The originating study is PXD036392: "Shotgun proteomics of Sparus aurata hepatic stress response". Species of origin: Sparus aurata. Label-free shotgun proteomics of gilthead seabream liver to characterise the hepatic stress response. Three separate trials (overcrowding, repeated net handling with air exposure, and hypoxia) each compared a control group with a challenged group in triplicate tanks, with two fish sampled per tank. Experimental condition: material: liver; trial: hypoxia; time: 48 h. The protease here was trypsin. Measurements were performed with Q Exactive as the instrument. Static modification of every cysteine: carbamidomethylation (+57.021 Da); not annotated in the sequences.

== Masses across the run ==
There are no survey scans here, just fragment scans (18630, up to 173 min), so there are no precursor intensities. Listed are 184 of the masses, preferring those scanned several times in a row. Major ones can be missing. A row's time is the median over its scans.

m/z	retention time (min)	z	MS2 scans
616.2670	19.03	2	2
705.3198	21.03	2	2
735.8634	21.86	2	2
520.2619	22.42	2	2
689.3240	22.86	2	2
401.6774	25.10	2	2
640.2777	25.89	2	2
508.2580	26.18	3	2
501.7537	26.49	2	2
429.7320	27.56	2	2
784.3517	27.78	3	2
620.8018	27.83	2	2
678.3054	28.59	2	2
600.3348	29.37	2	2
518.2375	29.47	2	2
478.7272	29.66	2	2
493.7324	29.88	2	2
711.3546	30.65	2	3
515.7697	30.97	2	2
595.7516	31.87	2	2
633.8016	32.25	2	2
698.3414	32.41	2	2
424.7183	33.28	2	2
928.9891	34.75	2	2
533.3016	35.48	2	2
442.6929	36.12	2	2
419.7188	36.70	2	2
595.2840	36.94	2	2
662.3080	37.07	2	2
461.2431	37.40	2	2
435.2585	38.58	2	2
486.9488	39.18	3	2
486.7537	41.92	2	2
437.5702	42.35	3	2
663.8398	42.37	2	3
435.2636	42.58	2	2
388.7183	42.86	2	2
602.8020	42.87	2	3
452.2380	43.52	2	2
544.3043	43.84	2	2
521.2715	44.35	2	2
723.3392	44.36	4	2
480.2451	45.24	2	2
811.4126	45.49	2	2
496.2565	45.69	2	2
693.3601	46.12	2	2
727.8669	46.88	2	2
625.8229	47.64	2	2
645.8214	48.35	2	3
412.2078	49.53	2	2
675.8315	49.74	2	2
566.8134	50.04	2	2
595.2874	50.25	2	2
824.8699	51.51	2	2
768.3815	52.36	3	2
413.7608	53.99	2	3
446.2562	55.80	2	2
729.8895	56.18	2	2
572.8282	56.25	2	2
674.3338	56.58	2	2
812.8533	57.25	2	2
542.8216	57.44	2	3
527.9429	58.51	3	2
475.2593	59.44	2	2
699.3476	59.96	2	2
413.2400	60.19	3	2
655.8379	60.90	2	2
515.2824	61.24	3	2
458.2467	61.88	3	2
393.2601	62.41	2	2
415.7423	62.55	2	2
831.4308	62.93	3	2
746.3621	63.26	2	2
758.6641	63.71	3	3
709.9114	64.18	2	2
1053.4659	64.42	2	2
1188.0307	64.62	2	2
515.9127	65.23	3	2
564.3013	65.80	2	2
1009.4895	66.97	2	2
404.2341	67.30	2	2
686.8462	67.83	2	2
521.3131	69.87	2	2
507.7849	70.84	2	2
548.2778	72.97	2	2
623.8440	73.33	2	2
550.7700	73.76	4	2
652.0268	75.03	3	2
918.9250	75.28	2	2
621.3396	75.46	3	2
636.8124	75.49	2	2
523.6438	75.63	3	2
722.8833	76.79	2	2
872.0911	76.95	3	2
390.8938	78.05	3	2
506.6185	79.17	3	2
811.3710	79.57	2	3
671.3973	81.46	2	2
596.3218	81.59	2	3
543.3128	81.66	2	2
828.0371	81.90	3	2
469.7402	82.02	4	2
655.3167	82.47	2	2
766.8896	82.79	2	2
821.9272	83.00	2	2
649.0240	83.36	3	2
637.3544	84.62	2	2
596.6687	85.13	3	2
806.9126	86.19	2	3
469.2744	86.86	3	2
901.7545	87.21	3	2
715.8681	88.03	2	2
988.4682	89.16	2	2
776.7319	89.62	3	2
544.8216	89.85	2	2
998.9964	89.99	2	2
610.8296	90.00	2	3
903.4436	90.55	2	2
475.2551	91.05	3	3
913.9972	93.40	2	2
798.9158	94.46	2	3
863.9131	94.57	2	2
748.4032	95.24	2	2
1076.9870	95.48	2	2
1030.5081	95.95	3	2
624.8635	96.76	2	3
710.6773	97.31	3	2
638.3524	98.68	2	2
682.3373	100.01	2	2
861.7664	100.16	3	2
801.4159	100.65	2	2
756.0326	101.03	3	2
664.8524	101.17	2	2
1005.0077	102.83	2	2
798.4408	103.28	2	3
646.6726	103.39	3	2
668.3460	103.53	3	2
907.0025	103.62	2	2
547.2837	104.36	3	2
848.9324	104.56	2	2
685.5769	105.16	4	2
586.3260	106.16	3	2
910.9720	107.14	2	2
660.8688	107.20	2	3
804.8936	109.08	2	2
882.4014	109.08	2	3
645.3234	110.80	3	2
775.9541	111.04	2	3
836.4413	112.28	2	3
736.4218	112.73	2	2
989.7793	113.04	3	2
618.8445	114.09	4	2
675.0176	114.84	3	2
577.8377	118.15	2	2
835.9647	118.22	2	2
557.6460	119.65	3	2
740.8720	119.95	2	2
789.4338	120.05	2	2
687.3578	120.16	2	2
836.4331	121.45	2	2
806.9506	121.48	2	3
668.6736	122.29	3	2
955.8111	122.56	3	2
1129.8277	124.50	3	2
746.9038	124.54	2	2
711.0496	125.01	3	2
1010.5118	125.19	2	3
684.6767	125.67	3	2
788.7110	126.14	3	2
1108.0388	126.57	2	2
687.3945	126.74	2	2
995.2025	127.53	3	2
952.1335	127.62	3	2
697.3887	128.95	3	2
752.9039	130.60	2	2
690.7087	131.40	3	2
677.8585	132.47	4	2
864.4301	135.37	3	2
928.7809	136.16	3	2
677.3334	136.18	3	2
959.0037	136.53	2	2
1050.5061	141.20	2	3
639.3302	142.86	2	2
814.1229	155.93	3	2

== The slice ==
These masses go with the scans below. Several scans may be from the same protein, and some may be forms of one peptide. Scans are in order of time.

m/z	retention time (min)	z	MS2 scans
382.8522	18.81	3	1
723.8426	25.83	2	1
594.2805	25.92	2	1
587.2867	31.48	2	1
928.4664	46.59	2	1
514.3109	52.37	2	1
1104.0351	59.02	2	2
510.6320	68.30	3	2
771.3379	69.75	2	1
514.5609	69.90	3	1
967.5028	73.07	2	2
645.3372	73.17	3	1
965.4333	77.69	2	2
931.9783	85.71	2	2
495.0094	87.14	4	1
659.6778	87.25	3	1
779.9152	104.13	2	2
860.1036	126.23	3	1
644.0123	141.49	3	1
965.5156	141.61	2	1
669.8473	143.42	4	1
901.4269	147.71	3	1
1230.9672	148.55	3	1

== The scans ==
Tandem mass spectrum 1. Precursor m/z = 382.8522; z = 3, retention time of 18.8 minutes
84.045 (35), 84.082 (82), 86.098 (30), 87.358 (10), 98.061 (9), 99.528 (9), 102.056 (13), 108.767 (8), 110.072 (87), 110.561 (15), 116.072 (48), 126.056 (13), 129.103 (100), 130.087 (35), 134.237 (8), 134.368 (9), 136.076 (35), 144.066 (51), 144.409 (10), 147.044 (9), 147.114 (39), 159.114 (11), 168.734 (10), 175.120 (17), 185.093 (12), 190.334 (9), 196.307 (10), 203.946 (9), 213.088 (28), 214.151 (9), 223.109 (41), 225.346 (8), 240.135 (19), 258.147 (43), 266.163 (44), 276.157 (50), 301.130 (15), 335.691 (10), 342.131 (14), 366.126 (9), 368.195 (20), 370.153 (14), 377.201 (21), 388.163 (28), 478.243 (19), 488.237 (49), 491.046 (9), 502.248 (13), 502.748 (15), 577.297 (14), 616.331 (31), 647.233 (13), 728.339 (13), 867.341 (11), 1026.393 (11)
Proposed sequence: (+42.01)-TSYHKPDEK
Estimated confidence: 99%
Assigned peaks: 147.114 y1, 276.157 y2, 488.237 y4, 616.331 y5, 377.201 y6++, 502.248 y8++, 144.066 b1, 129.103 y1-H2O, 130.087 y1-NH3, 258.147 y2-H2O, 368.195 y6-H2O++, 213.088 b2-H2O, 116.072 a1, 266.163 internal-HK, 301.130 internal-YH, 342.131 internal-PDE, 370.153 internal-SYH-H2O, 388.163 internal-SYH, 478.243 internal-HKPD, 84.045 immonium E-H2O, 84.082 immonium K-NH3, 102.056 immonium E, 110.072 immonium H, 136.076 immonium Y, 502.748 y8++ isotope

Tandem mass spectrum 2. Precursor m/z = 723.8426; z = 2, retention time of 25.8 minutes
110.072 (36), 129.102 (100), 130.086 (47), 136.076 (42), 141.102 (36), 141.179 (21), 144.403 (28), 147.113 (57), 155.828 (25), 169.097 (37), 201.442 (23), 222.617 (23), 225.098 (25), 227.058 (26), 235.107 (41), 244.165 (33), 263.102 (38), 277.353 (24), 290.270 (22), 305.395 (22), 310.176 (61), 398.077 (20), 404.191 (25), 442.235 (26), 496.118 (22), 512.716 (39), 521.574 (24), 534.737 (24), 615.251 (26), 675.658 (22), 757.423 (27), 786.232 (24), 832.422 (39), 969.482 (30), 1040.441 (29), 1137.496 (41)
Proposed sequence: DFNTHGHSGALYK
Estimated confidence: 99%
Assigned peaks: 147.113 y1, 310.176 y2, 832.422 y8, 969.482 y9, 263.102 b2, 615.251 b5, 512.716 b10++, 1137.496 b11, 129.102 y1-H2O, 130.086 y1-NH3, 235.107 a2, 225.098 internal-HS, 110.072 immonium H, 136.076 immonium Y

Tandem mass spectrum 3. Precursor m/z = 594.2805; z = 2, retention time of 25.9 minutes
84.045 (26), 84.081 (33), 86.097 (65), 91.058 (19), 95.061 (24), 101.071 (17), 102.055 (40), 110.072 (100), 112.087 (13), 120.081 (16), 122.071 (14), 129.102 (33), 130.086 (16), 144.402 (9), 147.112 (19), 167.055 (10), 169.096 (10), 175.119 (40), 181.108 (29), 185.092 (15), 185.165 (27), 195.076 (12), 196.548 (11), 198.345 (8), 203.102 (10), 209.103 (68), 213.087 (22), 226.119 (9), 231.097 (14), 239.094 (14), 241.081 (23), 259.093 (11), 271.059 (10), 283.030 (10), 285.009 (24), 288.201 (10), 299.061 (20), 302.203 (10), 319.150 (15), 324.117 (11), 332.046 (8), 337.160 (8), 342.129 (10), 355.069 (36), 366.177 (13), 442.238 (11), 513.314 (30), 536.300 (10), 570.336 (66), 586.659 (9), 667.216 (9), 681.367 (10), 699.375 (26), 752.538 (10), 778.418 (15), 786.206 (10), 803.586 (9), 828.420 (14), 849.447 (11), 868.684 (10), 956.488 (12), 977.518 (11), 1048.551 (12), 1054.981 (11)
Proposed sequence: ETEEEGPQLR
Estimated confidence: 99%
Assigned peaks: 175.119 y1, 288.201 y2, 513.314 y4, 570.336 y5, 699.375 y6, 828.420 y7, 231.097 b2, 681.367 y6-H2O, 213.087 b2-H2O, 342.129 b3-H2O, 102.055 a1, 203.102 a2, 84.045 immonium E-H2O, 86.097 immonium L/I, 101.071 immonium Q, 112.087 immonium R-NH3

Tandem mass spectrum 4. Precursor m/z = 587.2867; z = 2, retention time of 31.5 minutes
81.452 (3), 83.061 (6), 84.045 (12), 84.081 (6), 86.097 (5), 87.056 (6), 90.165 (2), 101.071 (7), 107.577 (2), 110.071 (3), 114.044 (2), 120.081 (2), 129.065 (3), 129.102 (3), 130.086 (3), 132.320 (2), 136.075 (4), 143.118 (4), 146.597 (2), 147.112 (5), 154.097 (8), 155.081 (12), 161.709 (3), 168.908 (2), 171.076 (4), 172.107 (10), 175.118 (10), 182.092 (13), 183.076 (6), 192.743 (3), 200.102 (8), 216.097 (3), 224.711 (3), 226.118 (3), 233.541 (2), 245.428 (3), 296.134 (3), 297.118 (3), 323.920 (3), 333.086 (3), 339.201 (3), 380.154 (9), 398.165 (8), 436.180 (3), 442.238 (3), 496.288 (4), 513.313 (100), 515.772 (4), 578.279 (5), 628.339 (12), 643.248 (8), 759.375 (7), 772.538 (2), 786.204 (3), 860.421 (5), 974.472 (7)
Proposed sequence: QANTMDPQLR
Estimated confidence: 99%
Assigned peaks: 175.118 y1, 513.313 y4, 628.339 y5, 759.375 y6, 860.421 y7, 974.472 y8, 200.102 b2, 496.288 y4-NH3, 182.092 b2-H2O, 183.076 b2-NH3, 296.134 b3-H2O, 297.118 b3-NH3, 398.165 b4-NH3, 643.248 b6-H2O, 101.071 a1, 172.107 a2, 578.279 precursor-H2O++, 216.097 internal-NT, 226.118 internal-PQ, 339.201 internal-PQL, 84.045 immonium Q-NH3, 86.097 immonium L/I, 87.056 immonium N

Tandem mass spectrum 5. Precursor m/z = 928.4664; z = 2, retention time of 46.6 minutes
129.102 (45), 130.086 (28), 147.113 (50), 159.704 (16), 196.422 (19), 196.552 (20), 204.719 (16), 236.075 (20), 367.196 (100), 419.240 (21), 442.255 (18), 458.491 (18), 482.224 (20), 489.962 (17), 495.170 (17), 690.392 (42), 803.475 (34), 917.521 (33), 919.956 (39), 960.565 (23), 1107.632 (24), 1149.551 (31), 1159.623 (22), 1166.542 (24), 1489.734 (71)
Proposed sequence: RVYATVLNAGNNTDGYK
Estimated confidence: 99%
Assigned peaks: 147.113 y1, 367.196 y3, 482.224 y4, 1166.542 y11, 419.240 b3, 690.392 b6, 803.475 b7, 917.521 b8, 1159.623 b11, 1489.734 b14, 129.102 y1-H2O, 130.086 y1-NH3, 919.956 precursor-NH3++

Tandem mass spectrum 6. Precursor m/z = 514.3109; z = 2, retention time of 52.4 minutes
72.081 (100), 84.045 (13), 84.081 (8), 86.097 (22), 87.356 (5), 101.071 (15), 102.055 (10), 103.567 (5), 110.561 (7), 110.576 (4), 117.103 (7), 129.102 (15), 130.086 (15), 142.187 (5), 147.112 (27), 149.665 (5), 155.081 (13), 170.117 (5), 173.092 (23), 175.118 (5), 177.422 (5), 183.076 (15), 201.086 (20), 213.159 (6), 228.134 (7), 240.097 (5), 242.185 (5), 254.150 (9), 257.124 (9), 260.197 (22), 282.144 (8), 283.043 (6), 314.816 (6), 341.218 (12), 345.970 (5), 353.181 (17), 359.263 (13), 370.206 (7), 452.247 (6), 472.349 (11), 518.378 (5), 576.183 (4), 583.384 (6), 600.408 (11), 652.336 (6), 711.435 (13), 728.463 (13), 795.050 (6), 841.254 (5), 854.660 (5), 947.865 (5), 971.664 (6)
Proposed sequence: EAVQQLVIK
Estimated confidence: 99%
Assigned peaks: 147.112 y1, 260.197 y2, 359.263 y3, 472.349 y4, 600.408 y5, 728.463 y6, 201.086 b2, 129.102 y1-H2O, 130.086 y1-NH3, 242.185 y2-H2O, 583.384 y5-NH3, 711.435 y6-NH3, 183.076 b2-H2O, 282.144 b3-H2O, 102.055 a1, 173.092 a2, 213.159 internal-LV, 228.134 internal-VQ, 257.124 internal-QQ, 341.218 internal-QLV, 370.206 internal-QQL, 72.081 immonium V, 84.045 immonium E-H2O, 84.081 immonium K-NH3, 86.097 immonium L/I, 101.071 immonium Q

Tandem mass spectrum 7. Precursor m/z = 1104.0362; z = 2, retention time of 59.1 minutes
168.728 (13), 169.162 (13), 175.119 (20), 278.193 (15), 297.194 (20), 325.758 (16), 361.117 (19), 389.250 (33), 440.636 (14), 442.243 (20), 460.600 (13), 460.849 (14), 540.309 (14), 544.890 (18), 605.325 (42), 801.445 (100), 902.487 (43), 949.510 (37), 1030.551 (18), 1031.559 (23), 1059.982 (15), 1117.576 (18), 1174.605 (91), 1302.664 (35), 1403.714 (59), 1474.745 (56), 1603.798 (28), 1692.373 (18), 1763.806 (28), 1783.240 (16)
Proposed sequence: VGSVTCEATQGSQTPVSETLR
Estimated confidence: 99%
Assigned peaks: 175.119 y1, 389.250 y3, 605.325 y5, 801.445 y7, 902.487 y8, 1030.551 y9, 1117.576 y10, 1174.605 y11, 1302.664 y12, 1403.714 y13, 1474.745 y14, 1603.798 y15, 1763.806 y16, 361.117 internal-CEA, 1031.559 y9 isotope

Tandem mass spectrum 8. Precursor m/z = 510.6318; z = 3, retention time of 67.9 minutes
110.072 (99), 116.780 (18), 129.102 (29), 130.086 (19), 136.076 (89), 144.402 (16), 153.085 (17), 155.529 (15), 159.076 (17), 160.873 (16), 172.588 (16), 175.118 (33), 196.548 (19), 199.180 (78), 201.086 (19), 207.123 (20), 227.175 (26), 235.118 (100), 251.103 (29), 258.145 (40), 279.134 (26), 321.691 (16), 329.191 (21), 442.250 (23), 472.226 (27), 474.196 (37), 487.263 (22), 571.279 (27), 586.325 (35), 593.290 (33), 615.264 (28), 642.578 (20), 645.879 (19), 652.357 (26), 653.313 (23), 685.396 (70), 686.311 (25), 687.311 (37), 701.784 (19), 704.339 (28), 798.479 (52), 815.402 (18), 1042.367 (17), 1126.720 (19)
Proposed sequence: LLAEAPHIVVGTPGR
Estimated confidence: 99%
Assigned peaks: 175.118 y1, 329.191 y3, 487.263 y5, 586.325 y6, 685.396 y7, 798.479 y8, 652.357 y13++, 227.175 b2, 199.180 a2, 258.145 internal-VGT, 110.072 immonium H

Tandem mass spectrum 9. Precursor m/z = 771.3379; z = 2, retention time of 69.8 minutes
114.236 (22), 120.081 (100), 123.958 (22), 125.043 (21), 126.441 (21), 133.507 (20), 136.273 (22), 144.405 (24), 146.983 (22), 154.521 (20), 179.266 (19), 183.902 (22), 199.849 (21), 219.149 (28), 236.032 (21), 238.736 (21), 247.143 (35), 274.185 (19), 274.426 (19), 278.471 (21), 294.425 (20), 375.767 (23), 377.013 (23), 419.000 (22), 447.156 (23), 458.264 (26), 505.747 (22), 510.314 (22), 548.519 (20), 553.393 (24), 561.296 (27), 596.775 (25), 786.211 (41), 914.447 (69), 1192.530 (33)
Proposed sequence: DSFDYGTMDHVVR
Estimated confidence: 90%
Assigned peaks: 274.185 y2, 510.314 y4, 914.447 y8, 1192.530 y10, 596.775 y10++, 447.156 b4-H2O, 120.081 immonium F

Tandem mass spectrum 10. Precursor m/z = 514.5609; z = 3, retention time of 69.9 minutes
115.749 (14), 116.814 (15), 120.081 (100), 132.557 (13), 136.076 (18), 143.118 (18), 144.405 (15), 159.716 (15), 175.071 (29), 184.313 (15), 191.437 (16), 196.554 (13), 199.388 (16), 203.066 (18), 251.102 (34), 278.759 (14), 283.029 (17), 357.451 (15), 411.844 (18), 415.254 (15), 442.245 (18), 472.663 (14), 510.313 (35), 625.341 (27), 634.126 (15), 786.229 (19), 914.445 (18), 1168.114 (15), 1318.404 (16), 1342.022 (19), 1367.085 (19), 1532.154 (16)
Proposed sequence: DSFDYGTMDHVVR
Estimated confidence: 90%
Assigned peaks: 510.313 y4, 625.341 y5, 914.445 y8, 203.066 b2, 175.071 a2, 120.081 immonium F, 136.076 immonium Y

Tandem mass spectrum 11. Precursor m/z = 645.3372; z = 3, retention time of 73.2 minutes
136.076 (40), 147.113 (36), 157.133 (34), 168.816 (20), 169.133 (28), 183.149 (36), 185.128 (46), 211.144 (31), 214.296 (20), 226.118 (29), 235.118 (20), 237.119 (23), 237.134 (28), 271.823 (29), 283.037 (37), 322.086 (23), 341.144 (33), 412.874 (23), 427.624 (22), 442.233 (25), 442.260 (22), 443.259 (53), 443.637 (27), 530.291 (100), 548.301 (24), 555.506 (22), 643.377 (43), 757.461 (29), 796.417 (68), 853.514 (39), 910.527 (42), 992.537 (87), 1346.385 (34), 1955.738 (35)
Proposed sequence: VNAGDQPGADVGPLISPQAK
Estimated confidence: 90%
Assigned peaks: 147.113 y1, 443.259 y4, 530.291 y5, 643.377 y6, 853.514 y8, 910.527 y9, 226.118 internal-PGA, 341.144 internal-DQP

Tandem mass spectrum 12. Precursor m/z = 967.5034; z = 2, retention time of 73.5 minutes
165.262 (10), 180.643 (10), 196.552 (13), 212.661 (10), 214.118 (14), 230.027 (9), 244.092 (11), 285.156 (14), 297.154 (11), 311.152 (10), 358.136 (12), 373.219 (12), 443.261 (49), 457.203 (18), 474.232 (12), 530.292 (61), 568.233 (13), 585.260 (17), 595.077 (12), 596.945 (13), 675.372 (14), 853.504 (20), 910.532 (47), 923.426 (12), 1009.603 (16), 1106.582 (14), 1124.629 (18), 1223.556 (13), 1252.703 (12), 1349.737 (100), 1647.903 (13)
The same neutral mass as scan 11, in a different charge state and at about the same time. Recurring here: scan 11's y4, y5, y8 and y9.
Proposed sequence: VNAGDQPGADVGPLISPQAK
Estimated confidence: 99%
Assigned peaks: 443.261 y4, 530.292 y5, 853.504 y8, 910.532 y9, 1009.603 y10, 1124.629 y11, 1349.737 y14, 675.372 y14++, 214.118 b2, 285.156 b3, 457.203 b5, 585.260 b6, 568.233 b6-NH3, 244.092 internal-DQ, 297.154 internal-PQA, 358.136 internal-NAGD

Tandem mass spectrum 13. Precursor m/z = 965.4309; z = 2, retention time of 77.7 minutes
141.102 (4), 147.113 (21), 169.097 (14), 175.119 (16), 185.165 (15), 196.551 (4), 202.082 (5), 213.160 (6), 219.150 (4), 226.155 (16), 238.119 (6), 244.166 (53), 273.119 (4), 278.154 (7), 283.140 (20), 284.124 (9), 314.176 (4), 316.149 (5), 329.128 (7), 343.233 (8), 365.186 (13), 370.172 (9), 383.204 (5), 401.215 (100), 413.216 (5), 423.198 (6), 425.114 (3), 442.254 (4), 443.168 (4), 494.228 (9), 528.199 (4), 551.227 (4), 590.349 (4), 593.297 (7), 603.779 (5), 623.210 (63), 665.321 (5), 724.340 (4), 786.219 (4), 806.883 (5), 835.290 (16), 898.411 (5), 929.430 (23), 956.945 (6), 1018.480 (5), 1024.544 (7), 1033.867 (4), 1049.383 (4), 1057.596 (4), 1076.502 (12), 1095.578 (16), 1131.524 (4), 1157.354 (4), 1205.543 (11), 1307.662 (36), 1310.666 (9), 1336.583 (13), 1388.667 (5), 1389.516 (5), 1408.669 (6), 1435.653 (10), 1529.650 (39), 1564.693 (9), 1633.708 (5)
Proposed sequence: not identified

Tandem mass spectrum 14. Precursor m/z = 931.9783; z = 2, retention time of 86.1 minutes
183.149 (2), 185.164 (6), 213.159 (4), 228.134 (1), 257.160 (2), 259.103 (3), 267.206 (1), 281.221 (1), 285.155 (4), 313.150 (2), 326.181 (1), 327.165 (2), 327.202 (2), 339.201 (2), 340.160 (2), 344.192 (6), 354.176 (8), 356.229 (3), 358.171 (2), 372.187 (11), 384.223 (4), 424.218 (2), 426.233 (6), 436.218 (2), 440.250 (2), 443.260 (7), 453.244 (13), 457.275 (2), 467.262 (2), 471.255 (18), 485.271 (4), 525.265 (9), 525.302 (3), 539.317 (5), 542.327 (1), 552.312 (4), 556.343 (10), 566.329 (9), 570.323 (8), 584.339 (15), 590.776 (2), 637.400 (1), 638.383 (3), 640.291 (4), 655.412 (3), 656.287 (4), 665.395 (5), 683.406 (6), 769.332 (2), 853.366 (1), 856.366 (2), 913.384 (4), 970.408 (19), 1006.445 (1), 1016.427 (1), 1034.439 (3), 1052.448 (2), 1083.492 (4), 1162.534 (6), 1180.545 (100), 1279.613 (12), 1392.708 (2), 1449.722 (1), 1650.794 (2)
Proposed sequence: VLSGGGLVPIGGSEDTGGYK
Estimated confidence: 99%
Assigned peaks: 424.218 y4, 525.265 y5, 640.291 y6, 769.332 y7, 856.366 y8, 913.384 y9, 970.408 y10, 1083.492 y11, 1180.545 y12, 590.776 y12++, 1279.613 y13, 1392.708 y14, 1449.722 y15, 1650.794 y18, 213.159 b2, 471.255 b6, 584.339 b7, 683.406 b8, 1162.534 y12-H2O, 339.201 b4-H2O, 453.244 b6-H2O, 566.329 b7-H2O, 665.395 b8-H2O, 185.164 a2, 443.260 a6, 556.343 a7, 655.412 a8, 228.134 internal-GGL, 259.103 internal-SGGG, 285.155 internal-GGGL, 327.202 internal-GGLV

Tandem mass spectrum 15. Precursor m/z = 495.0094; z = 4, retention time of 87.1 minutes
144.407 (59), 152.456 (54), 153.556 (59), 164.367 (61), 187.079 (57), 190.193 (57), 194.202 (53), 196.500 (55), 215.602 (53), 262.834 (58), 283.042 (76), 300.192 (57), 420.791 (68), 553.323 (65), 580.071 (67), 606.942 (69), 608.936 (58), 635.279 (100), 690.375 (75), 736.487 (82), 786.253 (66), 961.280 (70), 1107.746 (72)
Proposed sequence: VSILEDAPLDSFHHQIR
Estimated confidence: 60%
Not ruled out: something unlisted (40%)
Assigned peaks: 553.323 y4, 690.375 y5, 300.192 b3

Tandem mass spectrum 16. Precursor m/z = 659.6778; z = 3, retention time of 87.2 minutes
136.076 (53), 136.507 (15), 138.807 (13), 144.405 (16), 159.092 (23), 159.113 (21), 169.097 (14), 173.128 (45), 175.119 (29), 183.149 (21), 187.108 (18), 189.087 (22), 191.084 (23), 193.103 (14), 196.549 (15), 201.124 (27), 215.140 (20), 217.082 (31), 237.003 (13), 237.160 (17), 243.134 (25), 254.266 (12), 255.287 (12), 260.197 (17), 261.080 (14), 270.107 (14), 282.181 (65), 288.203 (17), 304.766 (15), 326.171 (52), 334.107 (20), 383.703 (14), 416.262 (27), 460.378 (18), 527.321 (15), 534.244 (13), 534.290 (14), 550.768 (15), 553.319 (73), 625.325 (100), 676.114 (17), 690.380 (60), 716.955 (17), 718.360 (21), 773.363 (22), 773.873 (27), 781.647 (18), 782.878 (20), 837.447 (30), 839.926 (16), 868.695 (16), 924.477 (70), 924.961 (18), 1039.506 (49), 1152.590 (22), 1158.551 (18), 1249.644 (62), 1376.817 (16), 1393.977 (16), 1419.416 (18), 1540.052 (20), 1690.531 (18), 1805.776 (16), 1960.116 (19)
Proposed sequence: VSILEDAPLDSFHHQIR
Estimated confidence: 99%
Assigned peaks: 175.119 y1, 288.203 y2, 416.262 y3, 553.319 y4, 690.380 y5, 837.447 y6, 924.477 y7, 1039.506 y8, 1152.590 y9, 1249.644 y10, 625.325 y10++, 718.360 y12++, 782.878 y13++, 187.108 b2, 773.873 y13-H2O++, 169.097 b2-H2O, 282.181 b3-H2O, 159.113 a2, 173.128 internal-SI-CO, 201.124 internal-SI, 215.140 internal-LE-CO, 243.134 internal-LE, 326.171 internal-PLD

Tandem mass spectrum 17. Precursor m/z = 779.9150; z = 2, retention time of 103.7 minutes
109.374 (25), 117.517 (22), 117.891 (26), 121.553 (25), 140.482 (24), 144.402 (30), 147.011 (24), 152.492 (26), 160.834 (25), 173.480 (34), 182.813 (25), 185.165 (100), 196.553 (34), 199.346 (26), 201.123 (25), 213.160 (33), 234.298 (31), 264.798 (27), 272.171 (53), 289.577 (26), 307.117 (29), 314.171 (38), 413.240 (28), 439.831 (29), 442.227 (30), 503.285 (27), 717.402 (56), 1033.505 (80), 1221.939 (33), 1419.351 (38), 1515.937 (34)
Proposed sequence: VLEALSNDGQLFPR
Estimated confidence: 90%
Assigned peaks: 272.171 y2, 717.402 y6, 1033.505 y9, 213.160 b2, 413.240 b4, 185.165 a2, 314.171 internal-LEA

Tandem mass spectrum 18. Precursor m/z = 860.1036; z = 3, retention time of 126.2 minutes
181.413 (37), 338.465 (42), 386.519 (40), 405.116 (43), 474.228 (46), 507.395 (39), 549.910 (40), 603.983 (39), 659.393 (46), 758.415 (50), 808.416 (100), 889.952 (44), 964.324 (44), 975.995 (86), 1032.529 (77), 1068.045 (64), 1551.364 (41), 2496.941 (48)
Proposed sequence: SENIALTAYSPFGSPERPPELFR
Estimated confidence: 90%
Assigned peaks: 758.415 y6, 808.416 y14++, 889.952 y15++, 975.995 y17++, 1032.529 y18++, 1068.045 y19++

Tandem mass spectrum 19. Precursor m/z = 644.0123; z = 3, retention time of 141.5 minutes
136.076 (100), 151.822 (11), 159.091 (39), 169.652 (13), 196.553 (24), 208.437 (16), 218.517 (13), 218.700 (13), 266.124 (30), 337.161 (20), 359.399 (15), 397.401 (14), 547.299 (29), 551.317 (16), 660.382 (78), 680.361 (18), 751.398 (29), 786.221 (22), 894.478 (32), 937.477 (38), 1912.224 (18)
Proposed sequence: GHAAPILYAVWAEAGYLK
Estimated confidence: 99%
Assigned peaks: 551.317 y5, 680.361 y6, 751.398 y7, 937.477 y8, 266.124 b3, 337.161 b4, 547.299 b6, 660.382 b7, 894.478 b9, 136.076 immonium Y, 159.091 immonium W

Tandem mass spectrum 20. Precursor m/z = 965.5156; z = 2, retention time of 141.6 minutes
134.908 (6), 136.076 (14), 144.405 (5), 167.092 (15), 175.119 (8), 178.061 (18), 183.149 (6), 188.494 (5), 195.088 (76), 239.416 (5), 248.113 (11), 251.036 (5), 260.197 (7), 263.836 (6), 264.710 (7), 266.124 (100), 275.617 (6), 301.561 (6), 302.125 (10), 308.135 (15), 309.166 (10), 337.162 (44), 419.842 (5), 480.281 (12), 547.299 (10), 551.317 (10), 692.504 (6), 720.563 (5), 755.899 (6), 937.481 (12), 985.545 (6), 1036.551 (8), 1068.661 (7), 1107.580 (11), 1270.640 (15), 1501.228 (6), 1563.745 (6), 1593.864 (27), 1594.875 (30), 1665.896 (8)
Same neutral mass as scan 19, at another charge and at about the same time. Shared peaks include scan 19's b3, b4, b6, y5 and y8.
Proposed sequence: GHAAPILYAVWAEAGYLK
Estimated confidence: 99%
Assigned peaks: 260.197 y2, 480.281 y4, 551.317 y5, 937.481 y8, 1036.551 y9, 1107.580 y10, 1270.640 y11, 1593.864 y14, 195.088 b2, 266.124 b3, 337.162 b4, 547.299 b6, 248.113 b3-H2O, 167.092 a2, 309.166 a4, 136.076 immonium Y, 1594.875 y14 isotope

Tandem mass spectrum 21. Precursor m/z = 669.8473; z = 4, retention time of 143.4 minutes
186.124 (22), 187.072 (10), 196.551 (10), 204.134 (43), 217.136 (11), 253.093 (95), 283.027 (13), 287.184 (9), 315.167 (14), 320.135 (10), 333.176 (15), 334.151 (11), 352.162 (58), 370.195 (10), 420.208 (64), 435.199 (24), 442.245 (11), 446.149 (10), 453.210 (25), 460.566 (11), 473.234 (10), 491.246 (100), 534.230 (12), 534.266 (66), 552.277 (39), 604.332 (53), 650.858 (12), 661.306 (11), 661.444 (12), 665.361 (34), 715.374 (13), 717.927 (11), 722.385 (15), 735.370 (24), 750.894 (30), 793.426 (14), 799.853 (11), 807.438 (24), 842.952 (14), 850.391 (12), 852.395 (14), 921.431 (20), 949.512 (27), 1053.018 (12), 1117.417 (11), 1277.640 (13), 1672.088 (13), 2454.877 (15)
Proposed sequence: DHVTVIGAGVTLHEALAAADMLASEGK
Estimated confidence: 99%
Assigned peaks: 204.134 y2, 333.176 y3, 420.208 y4, 491.246 y5, 604.332 y6, 735.370 y7, 850.391 y8, 921.431 y9, 253.093 b2, 352.162 b3, 453.210 b4, 552.277 b5, 665.361 b6, 722.385 b7, 793.426 b8, 949.512 b10, 650.858 b13++, 715.374 b14++, 750.894 b15++, 807.438 b16++, 842.952 b17++, 186.124 y2-H2O, 315.167 y3-H2O, 473.234 y5-H2O, 334.151 b3-H2O, 435.199 b4-H2O, 534.266 b5-H2O, 187.072 internal-AD

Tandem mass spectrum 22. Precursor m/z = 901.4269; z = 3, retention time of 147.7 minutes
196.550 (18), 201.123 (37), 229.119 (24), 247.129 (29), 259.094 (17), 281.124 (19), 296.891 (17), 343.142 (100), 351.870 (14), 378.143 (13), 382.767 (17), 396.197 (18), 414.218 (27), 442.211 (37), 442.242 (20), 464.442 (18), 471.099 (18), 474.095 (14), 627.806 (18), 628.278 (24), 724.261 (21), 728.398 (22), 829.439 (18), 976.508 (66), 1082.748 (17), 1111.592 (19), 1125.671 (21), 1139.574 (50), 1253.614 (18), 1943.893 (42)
Proposed sequence: TLRDIETFYNTTVEEMPMNVADL
Estimated confidence: 90%
Assigned peaks: 247.129 y2, 728.398 b6, 829.439 b7, 976.508 b8, 1139.574 b9, 1253.614 b10, 1943.893 b16, 229.119 y2-H2O, 343.142 internal-PMN, 442.211 internal-PMNV, 628.278 internal-PMNVAD

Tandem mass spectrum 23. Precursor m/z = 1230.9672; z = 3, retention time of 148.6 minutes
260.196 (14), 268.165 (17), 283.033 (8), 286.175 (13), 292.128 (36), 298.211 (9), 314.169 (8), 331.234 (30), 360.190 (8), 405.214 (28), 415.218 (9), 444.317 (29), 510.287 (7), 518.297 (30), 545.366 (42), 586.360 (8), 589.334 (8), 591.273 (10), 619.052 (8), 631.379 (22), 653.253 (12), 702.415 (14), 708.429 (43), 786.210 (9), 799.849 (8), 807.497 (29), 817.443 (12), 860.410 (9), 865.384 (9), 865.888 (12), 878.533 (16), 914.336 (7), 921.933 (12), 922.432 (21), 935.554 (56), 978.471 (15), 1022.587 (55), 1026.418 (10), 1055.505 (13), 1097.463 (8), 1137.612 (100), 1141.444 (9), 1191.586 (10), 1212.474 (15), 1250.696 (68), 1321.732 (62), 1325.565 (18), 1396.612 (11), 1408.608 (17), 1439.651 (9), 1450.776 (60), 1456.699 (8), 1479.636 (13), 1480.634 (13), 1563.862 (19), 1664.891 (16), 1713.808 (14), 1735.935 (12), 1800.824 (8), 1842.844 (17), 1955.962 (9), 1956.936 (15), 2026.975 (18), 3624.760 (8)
Proposed sequence: LIYQLADLMEEHQEELATIEAIDSGAVYTLALK
Estimated confidence: 99%
Assigned peaks: 260.196 y2, 331.234 y3, 444.317 y4, 545.366 y5, 708.429 y6, 807.497 y7, 878.533 y8, 935.554 y9, 1022.587 y10, 1137.612 y11, 1250.696 y12, 1321.732 y13, 1450.776 y14, 1563.862 y15, 1664.891 y16, 1735.935 y17, 518.297 b4, 631.379 b5, 702.415 b6, 817.443 b7, 1456.699 b12, 1713.808 b14, 1842.844 b15, 921.933 b15++, 978.471 b16++, 2026.975 b17, 1055.505 b18-H2O++, 268.165 internal-LAT-H2O, 286.175 internal-LAT, 292.128 internal-YQ, 298.211 internal-LAL, 314.169 internal-ELA, 405.214 internal-IYQ, 415.218 internal-ELAT, 922.432 b15++ isotope

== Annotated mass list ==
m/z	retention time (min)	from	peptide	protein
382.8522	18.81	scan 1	(+42.01)-TSYHKPDEK	TKTL2
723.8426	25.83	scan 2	DFNTHGHSGALYK	C-type lectin domain family 4 member M-like (A0A671U6R0)
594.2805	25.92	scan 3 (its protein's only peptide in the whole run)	ETEEEGPQLR	CORO1B (rests on one peptide)
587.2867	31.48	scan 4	QANTMDPQLR	FASN
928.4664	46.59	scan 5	RVYATVLNAGNNTDGYK	FASN
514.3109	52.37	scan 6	EAVQQLVIK	NDRG1
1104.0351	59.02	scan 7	VGSVTCEATQGSQTPVSETLR	Ig-like domain-containing protein (A0A671TIB4)
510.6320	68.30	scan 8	LLAEAPHIVVGTPGR	RNA helicase (A0A671XKQ0)
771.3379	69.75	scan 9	DSFDYGTMDHVVR	NNT
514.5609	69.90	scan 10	DSFDYGTMDHVVR	NNT
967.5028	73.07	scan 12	VNAGDQPGADVGPLISPQAK	ALDH6A1
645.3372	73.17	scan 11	VNAGDQPGADVGPLISPQAK	ALDH6A1
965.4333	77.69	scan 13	unlabelled	-
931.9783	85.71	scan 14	VLSGGGLVPIGGSEDTGGYK	Uncharacterized oxidoreductase YjmC-like (A0A671UD72)
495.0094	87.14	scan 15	VSILEDAPLDSFHHQIR (uncertain)	FASN, if the peptide is right
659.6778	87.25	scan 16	VSILEDAPLDSFHHQIR	FASN
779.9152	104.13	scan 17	VLEALSNDGQLFPR	FASN
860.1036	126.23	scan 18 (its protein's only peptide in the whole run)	SENIALTAYSPFGSPERPPELFR	alcohol dehydrogenase (NADP(+)) (A0A671UPM2) (rests on one peptide)
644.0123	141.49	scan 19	GHAAPILYAVWAEAGYLK	TKTL2
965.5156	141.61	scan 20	GHAAPILYAVWAEAGYLK	TKTL2
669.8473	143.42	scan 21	DHVTVIGAGVTLHEALAAADMLASEGK	TKTL2
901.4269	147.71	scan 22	TLRDIETFYNTTVEEMPMNVADL	RNA helicase (A0A671XKQ0)
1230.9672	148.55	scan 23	LIYQLADLMEEHQEELATIEAIDSGAVYTLALK	ALDH1L1

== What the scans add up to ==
- Scans 1, 19, 20 and 21: 3 peptides of Transketolase (TKTL2, A0A671UQV0). These scans cover residues 2-10, 76-93 and 505-531 of its 626 residues.
- Scans 4, 5, 16 and 17: 4 peptides of Fatty acid synthase (FASN, A0A671VHI6). These scans cover residues 71-80, 241-257, 937-953 and 1228-1241 of its 2493 residues. Scan 15 may belong here too.
- Scans 8 and 22: 2 peptides of RNA helicase (LOC115589498, A0A671XKQ0). These scans cover residues 145-159 and 381-403 of its 404 residues.